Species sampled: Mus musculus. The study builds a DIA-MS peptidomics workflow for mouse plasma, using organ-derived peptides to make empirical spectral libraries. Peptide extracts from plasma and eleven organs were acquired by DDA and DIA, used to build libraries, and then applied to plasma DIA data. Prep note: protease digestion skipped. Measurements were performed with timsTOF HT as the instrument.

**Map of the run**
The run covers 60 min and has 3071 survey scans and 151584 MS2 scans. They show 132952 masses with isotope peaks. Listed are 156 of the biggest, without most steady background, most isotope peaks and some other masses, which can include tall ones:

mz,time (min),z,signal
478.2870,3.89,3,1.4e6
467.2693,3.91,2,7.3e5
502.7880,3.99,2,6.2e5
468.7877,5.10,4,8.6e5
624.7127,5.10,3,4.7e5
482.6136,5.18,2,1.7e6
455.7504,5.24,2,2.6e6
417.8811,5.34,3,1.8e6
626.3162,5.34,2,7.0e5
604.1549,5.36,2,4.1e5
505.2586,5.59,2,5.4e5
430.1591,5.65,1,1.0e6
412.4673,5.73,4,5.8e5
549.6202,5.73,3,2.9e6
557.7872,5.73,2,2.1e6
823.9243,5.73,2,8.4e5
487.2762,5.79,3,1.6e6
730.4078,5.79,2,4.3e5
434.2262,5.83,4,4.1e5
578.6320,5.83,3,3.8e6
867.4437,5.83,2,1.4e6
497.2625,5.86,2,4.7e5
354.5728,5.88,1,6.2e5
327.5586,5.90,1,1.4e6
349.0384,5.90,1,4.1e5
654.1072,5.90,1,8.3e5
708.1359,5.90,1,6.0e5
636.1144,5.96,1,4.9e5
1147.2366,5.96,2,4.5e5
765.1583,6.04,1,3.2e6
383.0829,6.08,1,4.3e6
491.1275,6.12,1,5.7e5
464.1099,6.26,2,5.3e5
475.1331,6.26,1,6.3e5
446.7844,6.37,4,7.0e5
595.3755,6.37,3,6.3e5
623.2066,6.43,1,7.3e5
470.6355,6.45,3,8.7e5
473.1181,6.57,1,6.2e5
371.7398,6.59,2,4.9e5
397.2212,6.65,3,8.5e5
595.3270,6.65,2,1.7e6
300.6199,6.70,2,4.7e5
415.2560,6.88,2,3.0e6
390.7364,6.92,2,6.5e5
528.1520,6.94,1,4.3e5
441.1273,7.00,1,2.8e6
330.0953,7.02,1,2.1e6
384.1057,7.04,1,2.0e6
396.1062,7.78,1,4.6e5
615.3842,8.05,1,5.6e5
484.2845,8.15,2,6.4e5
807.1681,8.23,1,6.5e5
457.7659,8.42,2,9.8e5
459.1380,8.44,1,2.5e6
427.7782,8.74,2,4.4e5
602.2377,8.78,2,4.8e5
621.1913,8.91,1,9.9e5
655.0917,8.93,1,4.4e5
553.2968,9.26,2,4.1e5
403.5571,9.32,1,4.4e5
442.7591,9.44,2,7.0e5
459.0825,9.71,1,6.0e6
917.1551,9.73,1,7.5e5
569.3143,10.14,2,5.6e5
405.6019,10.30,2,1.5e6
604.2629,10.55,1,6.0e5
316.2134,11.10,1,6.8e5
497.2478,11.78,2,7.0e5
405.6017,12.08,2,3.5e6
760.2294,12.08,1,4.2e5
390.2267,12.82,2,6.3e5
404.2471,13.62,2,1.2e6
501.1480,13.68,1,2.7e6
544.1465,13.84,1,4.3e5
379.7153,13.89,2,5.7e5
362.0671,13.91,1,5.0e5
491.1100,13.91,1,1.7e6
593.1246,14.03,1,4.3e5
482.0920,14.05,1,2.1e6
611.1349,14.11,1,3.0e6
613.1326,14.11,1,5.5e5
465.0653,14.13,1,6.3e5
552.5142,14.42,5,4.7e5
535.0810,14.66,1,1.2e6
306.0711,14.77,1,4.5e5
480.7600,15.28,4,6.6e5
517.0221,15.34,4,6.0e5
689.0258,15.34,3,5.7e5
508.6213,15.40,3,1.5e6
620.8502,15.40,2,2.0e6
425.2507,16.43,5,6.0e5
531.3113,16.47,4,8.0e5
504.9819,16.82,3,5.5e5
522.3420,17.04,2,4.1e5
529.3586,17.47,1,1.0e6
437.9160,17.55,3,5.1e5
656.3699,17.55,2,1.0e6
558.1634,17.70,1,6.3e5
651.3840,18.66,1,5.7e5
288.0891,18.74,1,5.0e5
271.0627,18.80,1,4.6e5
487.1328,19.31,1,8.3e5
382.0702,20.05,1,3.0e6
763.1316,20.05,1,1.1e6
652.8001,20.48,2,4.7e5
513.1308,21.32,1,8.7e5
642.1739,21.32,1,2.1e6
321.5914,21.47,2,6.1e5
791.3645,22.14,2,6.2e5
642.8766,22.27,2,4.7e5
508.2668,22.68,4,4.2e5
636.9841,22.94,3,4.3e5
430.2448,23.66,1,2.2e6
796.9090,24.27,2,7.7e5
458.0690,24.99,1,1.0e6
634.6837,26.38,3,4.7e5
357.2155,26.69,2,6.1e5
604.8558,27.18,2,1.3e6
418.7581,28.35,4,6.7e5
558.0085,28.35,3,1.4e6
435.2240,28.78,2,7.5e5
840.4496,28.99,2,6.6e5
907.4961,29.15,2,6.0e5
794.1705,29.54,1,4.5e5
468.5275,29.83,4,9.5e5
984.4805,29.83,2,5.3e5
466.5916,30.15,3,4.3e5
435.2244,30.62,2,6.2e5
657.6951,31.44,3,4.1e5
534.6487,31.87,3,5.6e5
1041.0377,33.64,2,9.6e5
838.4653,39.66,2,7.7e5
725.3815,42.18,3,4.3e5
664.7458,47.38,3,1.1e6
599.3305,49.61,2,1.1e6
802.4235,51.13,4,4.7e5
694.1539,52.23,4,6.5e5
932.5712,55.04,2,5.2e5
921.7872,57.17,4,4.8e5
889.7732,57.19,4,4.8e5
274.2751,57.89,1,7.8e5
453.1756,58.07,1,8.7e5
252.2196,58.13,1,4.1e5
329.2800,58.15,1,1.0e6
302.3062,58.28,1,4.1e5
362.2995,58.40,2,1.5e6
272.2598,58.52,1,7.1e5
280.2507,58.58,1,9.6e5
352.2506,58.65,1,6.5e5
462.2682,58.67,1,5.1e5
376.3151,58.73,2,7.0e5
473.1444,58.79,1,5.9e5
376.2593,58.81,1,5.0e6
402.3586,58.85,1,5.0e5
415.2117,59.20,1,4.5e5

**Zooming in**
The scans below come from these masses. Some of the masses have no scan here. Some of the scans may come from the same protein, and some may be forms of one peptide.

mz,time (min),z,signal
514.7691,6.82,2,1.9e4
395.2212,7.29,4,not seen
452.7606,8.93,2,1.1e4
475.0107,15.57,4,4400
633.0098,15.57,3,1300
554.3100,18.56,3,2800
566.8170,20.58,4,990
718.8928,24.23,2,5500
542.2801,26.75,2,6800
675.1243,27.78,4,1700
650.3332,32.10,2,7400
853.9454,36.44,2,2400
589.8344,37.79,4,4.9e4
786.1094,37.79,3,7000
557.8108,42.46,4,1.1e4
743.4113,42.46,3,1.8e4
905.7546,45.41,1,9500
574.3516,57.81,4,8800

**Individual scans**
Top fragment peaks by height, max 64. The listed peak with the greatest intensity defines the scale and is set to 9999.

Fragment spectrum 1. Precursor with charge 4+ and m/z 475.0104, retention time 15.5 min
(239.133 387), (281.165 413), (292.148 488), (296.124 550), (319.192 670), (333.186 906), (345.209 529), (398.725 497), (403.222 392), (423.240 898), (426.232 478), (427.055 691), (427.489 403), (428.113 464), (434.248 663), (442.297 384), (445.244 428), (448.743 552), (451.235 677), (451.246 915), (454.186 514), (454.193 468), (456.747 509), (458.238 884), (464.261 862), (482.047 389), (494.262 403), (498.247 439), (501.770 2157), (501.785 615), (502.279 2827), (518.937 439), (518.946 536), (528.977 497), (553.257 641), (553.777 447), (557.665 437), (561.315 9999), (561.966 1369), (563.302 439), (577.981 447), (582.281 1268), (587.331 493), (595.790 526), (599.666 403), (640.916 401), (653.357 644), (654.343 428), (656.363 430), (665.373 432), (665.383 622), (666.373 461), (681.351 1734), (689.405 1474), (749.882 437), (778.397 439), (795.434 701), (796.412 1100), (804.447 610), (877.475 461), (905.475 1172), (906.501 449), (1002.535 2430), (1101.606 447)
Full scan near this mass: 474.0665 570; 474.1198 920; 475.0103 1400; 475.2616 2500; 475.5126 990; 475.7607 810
Identified fragments:
  561.315 y5
  1002.535 y9
  501.770 y9++
  689.405 y6
  905.475 y8
  796.412 b8
  333.186 b7++
  464.261 y4
  795.434 b15++
  804.447 y7
  345.209 y6++
  877.475 b9-H2O
  577.981 b17+++
  1101.606 y10
  518.937 y15+++
  778.397 b8-H2O
  665.373 b7
  281.165 y5++
Sequences that fit:
1. TIKGAGHMVPTDKPRAAF [99%]
Source protein: Lysosomal protective protein (Ctsa, P16675)

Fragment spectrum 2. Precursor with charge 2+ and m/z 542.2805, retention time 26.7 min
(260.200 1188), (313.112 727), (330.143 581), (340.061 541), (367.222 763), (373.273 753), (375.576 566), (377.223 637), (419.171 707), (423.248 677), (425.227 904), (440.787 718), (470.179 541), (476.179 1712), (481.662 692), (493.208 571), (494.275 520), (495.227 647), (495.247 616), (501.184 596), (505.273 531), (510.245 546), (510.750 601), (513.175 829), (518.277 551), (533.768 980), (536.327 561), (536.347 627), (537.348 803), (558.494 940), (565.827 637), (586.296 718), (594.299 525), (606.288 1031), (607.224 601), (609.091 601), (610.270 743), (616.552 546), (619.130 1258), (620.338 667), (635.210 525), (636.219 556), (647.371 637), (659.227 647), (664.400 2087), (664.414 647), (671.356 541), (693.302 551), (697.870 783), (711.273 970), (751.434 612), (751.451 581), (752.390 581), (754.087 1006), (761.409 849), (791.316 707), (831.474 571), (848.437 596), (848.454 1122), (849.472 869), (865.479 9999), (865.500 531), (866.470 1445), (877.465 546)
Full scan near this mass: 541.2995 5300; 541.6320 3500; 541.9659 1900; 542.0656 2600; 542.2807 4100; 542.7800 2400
Identified fragments:
  865.479 y7
  664.400 y5
  260.200 y2
  848.454 y7-NH3
  533.768 precursor-NH3++
  711.273 b6
  367.222 y6-H2O++
  373.273 y3
  647.371 y5-NH3
  536.347 y4
  751.434 y6
  330.143 internal-NSQ
Sequences that fit:
1. SMNSQYLKL [99%]
Source protein: Lysosomal protective protein (Ctsa, P16675)

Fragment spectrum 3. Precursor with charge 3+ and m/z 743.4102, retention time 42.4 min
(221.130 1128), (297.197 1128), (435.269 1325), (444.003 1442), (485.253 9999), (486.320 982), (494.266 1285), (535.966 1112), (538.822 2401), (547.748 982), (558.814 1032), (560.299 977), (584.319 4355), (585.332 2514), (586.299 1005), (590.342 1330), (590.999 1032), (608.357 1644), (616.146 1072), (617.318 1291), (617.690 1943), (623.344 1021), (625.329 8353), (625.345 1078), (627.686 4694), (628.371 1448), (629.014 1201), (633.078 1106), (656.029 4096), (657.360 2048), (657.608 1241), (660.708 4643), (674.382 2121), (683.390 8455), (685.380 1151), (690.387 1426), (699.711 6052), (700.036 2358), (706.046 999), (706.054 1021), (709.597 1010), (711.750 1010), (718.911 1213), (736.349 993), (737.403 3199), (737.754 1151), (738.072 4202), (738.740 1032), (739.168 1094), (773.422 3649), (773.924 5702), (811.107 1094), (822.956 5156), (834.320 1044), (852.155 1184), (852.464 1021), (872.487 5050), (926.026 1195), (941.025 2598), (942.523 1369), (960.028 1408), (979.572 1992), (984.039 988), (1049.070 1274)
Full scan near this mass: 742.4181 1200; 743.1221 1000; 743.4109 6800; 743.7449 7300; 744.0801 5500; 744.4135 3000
Identified fragments:
  485.253 b4
  683.390 b6
  625.329 y11++
  773.924 y14++ iso1
  822.956 y15++
  872.487 y16++
  627.686 y17+++
  660.708 y18+++
  584.319 b5
  773.422 y14++
  737.403 precursor-H2O+++
  941.025 y17++
  538.822 b10++
  979.572 b9
  435.269 internal-VHVV
  1049.070 b19++
  926.026 b17++
  221.130 a2
  623.344 b12-NH3++
Sequences that fit:
1. TFVHVVPAKPEGTFKLVDML [90%]
Source protein: Large ribosomal subunit protein bL27m (Mrpl27, Q99N92)

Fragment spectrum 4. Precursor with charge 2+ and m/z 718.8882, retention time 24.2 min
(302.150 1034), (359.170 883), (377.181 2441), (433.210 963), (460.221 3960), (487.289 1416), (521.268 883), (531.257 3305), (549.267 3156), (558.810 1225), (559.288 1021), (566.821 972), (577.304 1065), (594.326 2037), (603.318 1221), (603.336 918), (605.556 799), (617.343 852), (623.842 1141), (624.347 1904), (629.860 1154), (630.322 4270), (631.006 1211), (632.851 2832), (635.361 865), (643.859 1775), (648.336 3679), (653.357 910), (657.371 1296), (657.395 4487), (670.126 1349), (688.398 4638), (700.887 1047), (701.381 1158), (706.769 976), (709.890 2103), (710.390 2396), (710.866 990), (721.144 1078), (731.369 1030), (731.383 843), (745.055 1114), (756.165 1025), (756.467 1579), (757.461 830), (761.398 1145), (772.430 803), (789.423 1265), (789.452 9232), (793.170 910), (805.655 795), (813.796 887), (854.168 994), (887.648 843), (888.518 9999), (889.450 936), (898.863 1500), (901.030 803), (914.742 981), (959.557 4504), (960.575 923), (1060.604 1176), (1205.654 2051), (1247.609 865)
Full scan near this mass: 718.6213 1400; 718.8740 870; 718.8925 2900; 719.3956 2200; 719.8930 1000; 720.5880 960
Identified fragments:
  888.518 y9
  789.452 y8
  688.398 y7
  959.557 y10
  630.322 b7-H2O
  460.221 b5-H2O
  648.336 b7
  531.257 b6-H2O
  549.267 b6
  632.851 y13++
  377.181 b4
  710.390 precursor-H2O++ iso1
  709.890 precursor-H2O++
  1205.654 b13
  594.326 b13-H2O++
  643.859 b14-H2O++
  558.810 b12-H2O++
  1060.604 y11
  623.842 y13-H2O++
  302.150 b3-H2O
  731.369 b8-H2O
  889.450 b10-H2O
  603.336 b13++
  359.170 b4-H2O
  772.430 y8-NH3
Sequences that fit:
1. ATFGTAVTSAKVAVN [99%]
Source protein: Serine hydrolase BPHL (Bphl, Q8R164)

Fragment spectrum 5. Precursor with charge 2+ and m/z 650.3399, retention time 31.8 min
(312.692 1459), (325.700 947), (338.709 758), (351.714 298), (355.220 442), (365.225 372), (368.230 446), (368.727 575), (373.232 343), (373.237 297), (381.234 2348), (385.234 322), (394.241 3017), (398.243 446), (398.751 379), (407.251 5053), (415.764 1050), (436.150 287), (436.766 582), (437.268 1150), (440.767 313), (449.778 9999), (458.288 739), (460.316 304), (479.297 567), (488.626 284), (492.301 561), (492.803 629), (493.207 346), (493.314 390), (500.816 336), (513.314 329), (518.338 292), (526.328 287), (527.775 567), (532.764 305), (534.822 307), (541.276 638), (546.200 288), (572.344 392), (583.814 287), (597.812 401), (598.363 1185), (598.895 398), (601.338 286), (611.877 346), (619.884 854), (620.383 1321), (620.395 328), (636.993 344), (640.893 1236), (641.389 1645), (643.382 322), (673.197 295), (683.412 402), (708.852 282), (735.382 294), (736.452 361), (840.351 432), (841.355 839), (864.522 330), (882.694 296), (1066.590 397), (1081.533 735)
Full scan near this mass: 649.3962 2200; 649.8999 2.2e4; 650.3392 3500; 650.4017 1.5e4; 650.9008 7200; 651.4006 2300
Identified fragments:
  1081.533 b9
  541.276 b9++
  368.727 y6++
  840.351 b7
  597.812 b10++
  736.452 y6
  864.522 y7
  532.764 b9-NH3++
  460.316 y4
  546.200 b5-H2O
  436.150 b4
Sequences that fit:
1. SM[+15.9949]NSQYLKLLS [90%]
Source protein: Lysosomal protective protein (Ctsa, P16675)

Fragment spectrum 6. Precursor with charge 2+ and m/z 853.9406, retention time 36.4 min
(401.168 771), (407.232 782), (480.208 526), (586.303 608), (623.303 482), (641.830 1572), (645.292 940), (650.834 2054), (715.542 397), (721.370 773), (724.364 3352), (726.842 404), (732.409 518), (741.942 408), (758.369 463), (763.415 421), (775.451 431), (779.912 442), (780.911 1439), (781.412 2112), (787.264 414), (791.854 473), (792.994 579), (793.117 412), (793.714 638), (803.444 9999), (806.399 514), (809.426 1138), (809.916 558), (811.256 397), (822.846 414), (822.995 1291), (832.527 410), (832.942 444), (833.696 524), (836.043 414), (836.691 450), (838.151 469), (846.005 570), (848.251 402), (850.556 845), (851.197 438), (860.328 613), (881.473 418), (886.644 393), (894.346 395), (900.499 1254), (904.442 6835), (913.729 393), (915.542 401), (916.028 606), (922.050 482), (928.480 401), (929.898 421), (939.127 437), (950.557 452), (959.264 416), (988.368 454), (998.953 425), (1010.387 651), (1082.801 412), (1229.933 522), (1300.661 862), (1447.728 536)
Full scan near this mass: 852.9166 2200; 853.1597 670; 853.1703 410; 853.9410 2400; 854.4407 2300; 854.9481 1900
Identified fragments:
  803.444 b7
  904.442 y9
  724.364 b13++
  781.412 b14++ iso1
  650.834 b12++
  641.830 b12-H2O++
  780.911 b14++
  900.499 b8
  809.426 b15++
  645.292 internal-PPSSEF
  1300.661 b12
  407.232 y4
  401.168 internal-PSSE
  809.916 y15-NH3++
  1447.728 b13
  732.409 b6
  623.303 y6
  775.451 a7
Sequences that fit:
1. AEYLRVAPPSSEFIGA [99%]
Source protein: Epidermal growth factor receptor (Egfr, Q01279)

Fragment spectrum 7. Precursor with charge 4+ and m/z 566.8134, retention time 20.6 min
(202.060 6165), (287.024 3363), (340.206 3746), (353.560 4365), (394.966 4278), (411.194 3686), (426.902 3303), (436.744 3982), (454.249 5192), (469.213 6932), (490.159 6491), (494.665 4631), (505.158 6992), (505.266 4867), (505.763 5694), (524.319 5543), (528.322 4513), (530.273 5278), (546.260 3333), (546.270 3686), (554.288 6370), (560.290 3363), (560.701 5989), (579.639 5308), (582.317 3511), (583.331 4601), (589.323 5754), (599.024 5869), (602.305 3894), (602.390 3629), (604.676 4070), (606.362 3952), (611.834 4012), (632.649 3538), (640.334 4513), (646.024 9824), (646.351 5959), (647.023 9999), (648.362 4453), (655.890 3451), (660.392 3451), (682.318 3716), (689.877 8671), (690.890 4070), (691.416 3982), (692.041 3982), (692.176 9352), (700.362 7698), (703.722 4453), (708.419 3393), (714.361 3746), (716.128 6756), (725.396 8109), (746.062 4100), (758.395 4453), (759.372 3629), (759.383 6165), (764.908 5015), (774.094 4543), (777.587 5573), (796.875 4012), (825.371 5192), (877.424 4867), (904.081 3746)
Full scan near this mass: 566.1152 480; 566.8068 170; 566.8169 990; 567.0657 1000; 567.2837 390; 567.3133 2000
Identified fragments:
  646.024 y18+++
  689.877 y12++
  725.396 y13++
  759.383 y6
  505.266 y8++
  583.331 y16+++
  640.334 y11++
  436.744 y7++
Sequences that fit:
1. GTAVTSAKVAVNGVHLHYQRVG [90%]
Source protein: Serine hydrolase BPHL (Bphl, Q8R164)

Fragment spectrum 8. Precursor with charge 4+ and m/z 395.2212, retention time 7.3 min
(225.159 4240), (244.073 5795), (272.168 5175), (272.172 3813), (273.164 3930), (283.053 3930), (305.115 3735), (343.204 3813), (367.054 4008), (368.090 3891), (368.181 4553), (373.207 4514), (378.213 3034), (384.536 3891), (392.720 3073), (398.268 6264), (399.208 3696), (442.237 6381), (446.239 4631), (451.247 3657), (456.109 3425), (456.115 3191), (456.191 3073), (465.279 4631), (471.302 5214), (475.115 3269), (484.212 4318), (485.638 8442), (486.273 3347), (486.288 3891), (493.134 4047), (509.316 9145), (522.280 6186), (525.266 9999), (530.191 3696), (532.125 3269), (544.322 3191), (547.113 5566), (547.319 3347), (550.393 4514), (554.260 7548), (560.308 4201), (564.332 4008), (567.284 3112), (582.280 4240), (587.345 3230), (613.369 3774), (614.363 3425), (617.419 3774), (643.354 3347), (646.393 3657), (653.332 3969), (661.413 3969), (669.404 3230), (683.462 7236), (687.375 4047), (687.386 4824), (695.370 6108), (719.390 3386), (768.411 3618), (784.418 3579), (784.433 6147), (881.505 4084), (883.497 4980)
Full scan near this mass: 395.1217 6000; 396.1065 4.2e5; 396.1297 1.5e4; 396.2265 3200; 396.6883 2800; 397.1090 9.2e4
Identified fragments:
  784.433 y7
  695.370 b7
  471.302 y4
  883.497 y8
  446.239 b9++
  225.159 b2-NH3
  687.375 y6
  564.332 b6
  384.536 y10+++
  343.204 y3
  392.720 y7++
Sequences that fit:
1. IKGAGHMVPTDKPRA [99%]
Source protein: Lysosomal protective protein (Ctsa, P16675)

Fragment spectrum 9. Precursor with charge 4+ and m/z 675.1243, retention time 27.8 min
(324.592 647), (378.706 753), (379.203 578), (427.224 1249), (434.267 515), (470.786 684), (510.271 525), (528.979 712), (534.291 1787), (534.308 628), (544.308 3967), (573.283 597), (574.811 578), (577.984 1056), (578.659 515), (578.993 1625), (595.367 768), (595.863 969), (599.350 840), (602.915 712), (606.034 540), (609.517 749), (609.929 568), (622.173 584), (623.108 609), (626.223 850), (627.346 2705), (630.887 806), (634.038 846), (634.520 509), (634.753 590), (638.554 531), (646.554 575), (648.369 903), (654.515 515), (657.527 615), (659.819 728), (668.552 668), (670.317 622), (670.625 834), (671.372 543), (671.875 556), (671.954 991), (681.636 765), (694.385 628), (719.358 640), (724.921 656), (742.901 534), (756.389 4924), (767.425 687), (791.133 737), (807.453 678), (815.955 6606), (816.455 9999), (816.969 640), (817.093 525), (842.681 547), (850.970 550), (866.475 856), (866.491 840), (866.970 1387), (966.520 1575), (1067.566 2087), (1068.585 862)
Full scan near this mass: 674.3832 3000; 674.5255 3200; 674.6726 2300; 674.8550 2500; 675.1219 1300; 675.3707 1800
Identified fragments:
  816.455 y15++ iso1
  815.955 y15++
  756.389 b6
  544.308 y15+++
  627.346 b5
  1067.566 b9
  534.291 b9++
  966.520 b8
  866.970 y16++ iso1
  427.224 b7++
  577.984 y16+++
  595.863 y10++ iso1
  866.475 y16++
  599.350 a5
  670.625 precursor-H2O++++
  630.887 y11++
  595.367 y10++
  767.425 y14++
  807.453 y15-NH3++
  719.358 b13++
  510.271 b4-H2O
Sequences that fit:
1. ERELVEPLTPSGEAPNQAHLRILK [90%]
Source protein: Epidermal growth factor receptor (Egfr, Q01279)

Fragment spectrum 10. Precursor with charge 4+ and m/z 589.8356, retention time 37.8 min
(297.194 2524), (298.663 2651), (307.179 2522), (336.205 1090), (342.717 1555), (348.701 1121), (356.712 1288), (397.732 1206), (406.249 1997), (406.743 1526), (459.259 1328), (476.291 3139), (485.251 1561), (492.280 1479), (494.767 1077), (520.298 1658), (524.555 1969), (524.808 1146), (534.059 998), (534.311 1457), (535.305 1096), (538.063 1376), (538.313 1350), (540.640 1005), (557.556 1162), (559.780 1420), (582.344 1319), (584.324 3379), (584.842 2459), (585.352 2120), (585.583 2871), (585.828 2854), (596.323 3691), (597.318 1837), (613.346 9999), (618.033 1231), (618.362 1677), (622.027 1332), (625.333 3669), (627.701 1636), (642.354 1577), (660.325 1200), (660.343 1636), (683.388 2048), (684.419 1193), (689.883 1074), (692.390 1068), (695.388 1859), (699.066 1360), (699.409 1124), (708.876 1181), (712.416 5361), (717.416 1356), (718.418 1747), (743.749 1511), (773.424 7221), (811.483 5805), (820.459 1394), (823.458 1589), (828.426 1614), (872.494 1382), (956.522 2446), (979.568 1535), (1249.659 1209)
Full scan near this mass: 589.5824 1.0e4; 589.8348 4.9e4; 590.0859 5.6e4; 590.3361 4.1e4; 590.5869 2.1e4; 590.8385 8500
Against scan 3, this peptide measures about 128.10 Da heavier. Shared peaks include scan 3's y11++, y14++ and y16++. Shifted by that mass: that scan's b4 to 613.346 (b5 here), b5 to 712.416 (b6 here), b6 to 811.483 (b7 here).
Identified fragments:
  613.346 b5
  773.424 y14++
  811.483 b7
  712.416 b6
  596.323 b5-NH3
  625.333 y11++
  476.291 b4
  585.583 precursor-NH3++++
  298.663 b5-NH3++
  297.194 internal-PAK
  307.179 b5++
  585.352 a5
  406.249 b7++
  695.388 b6-NH3
  718.418 y6
  660.343 internal-PEGTFK
  485.251 internal-TFVH
  979.568 b9
  872.494 y16++
  459.259 b4-NH3
  356.712 b6++
  1249.659 y11
  397.732 b7-NH3++
  684.419 a6
  336.205 internal-VHV
Sequences that fit:
1. KTFVHVVPAKPEGTFKLVDML [90%]
Source protein: Large ribosomal subunit protein bL27m (Mrpl27, Q99N92)

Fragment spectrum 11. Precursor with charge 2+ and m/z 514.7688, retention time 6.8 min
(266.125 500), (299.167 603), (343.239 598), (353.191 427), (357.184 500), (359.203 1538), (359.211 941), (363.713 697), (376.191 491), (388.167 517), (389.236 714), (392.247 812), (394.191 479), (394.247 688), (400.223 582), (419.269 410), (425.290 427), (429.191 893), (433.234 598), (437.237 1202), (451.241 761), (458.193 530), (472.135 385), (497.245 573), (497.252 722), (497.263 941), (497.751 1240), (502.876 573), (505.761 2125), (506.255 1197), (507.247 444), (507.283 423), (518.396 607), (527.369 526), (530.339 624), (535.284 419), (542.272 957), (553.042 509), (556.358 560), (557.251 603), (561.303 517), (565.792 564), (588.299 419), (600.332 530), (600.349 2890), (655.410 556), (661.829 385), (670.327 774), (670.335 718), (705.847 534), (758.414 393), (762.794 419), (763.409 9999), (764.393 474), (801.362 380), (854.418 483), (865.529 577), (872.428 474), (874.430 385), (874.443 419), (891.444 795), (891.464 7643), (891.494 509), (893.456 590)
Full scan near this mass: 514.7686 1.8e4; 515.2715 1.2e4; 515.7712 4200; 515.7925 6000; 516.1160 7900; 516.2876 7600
Identified fragments:
  763.409 y6
  891.464 y7
  600.349 y5
  505.761 precursor-H2O++
  359.203 y3
  437.237 y7-H2O++
  506.255 precursor-NH3++
  542.272 b4
  429.191 b3
  670.327 b5
  266.125 b2
  854.418 b7
  874.443 y7-NH3
Sequences that fit:
1. HQYLQPSR [99%]
Source protein: Mitofusin-2 (Mfn2, Q80U63)

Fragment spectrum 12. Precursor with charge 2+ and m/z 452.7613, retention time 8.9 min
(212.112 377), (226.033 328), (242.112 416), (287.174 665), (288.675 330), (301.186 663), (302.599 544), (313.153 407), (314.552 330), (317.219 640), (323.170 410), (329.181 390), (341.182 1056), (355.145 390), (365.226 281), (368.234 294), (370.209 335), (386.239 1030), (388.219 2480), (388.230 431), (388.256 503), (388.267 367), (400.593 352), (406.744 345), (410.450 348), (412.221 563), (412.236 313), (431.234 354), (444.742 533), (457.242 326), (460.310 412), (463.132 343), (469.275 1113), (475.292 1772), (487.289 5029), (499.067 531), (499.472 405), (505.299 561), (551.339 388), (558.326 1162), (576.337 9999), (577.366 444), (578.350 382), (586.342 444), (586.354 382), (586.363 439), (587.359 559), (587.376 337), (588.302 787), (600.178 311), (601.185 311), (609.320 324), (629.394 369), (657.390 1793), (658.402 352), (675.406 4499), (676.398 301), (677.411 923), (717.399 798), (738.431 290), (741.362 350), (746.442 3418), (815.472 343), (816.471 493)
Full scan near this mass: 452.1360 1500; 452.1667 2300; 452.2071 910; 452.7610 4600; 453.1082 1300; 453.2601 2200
Identified fragments:
  576.337 y6
  675.406 y7
  746.442 y8
  388.219 internal-TSAK
  657.390 y7-H2O
  475.292 y5
  558.326 y6-H2O
  386.239 internal-SAKV
  588.302 b7
  287.174 internal-SAK
  301.186 a4
  317.219 y3
  412.221 b5-H2O
  388.256 y4
  329.181 b4
  815.472 b9
  288.675 y6++
Sequences that fit:
1. GTAVTSAKVA [99%]
Source protein: Serine hydrolase BPHL (Bphl, Q8R164)

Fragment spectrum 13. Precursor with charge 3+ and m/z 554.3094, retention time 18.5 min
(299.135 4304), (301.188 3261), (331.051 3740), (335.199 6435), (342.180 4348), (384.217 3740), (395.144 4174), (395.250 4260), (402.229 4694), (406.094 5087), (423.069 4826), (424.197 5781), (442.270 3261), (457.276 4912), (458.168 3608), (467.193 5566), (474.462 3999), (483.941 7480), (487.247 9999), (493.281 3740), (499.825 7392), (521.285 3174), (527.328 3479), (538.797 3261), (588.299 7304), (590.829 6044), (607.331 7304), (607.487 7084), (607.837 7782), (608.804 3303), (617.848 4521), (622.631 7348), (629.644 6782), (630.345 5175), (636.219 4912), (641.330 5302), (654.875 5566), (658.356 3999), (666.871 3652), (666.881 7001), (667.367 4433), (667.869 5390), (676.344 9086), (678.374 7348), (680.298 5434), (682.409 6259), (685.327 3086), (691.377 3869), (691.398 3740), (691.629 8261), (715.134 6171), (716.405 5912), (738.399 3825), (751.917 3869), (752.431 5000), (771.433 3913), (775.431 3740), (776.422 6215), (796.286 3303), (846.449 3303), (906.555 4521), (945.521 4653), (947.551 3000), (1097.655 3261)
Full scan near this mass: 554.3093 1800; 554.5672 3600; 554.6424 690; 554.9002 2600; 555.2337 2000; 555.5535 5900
Identified fragments:
  676.344 y6
  607.837 y12-NH3++
  588.299 b7
  607.331 y12-H2O++
  716.405 b8
  667.869 y13++ iso2
  945.521 y9
  667.367 y13++ iso1
  658.356 y13-NH3++
  751.917 y15++
  493.281 b11++
  775.431 y7
  666.871 y13++
  846.449 y8
Sequences that fit:
1. GTAVTSAKVAVNGVHLH [90%]
Source protein: Serine hydrolase BPHL (Bphl, Q8R164)

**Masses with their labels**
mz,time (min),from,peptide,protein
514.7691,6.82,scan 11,HQYLQPSR,Mfn2
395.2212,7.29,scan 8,IKGAGHMVPTDKPRA,Ctsa
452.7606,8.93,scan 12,GTAVTSAKVA,Bphl
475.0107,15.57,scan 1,TIKGAGHMVPTDKPRAAF,Ctsa
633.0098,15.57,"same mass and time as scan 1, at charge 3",TIKGAGHMVPTDKPRAAF,Ctsa
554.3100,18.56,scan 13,GTAVTSAKVAVNGVHLH,Bphl
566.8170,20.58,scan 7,GTAVTSAKVAVNGVHLHYQRVG,Bphl
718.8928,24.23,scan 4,ATFGTAVTSAKVAVN,Bphl
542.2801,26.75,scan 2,SMNSQYLKL,Ctsa
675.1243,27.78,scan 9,ERELVEPLTPSGEAPNQAHLRILK,Egfr
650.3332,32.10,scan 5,SM[+15.9949]NSQYLKLLS,Ctsa
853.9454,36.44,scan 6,AEYLRVAPPSSEFIGA,Egfr
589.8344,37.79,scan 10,KTFVHVVPAKPEGTFKLVDML,Mrpl27
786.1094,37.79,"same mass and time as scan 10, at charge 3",KTFVHVVPAKPEGTFKLVDML,Mrpl27
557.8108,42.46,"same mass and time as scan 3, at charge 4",TFVHVVPAKPEGTFKLVDML,Mrpl27
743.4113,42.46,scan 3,TFVHVVPAKPEGTFKLVDML,Mrpl27
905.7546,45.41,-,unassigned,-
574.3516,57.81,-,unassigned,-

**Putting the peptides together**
- Scans 1, 2, 5 and 8: 4 peptides of Lysosomal protective protein (Ctsa, P16675). These scans cover residues 370-380 and 445-462 of its 474 residues.
- Scans 3 and 10: 2 peptides of Large ribosomal subunit protein bL27m (Mrpl27, Q99N92). These scans cover residues 128-148 of its 148 residues.
- Scans 4, 7, 12 and 13: 4 peptides of Serine hydrolase BPHL (Bphl, Q8R164). These scans cover residues 33-57 of its 291 residues.
- Scans 6 and 9: 2 peptides of Epidermal growth factor receptor (Egfr, Q01279). These scans cover residues 687-710 and 1195-1210 of its 1210 residues.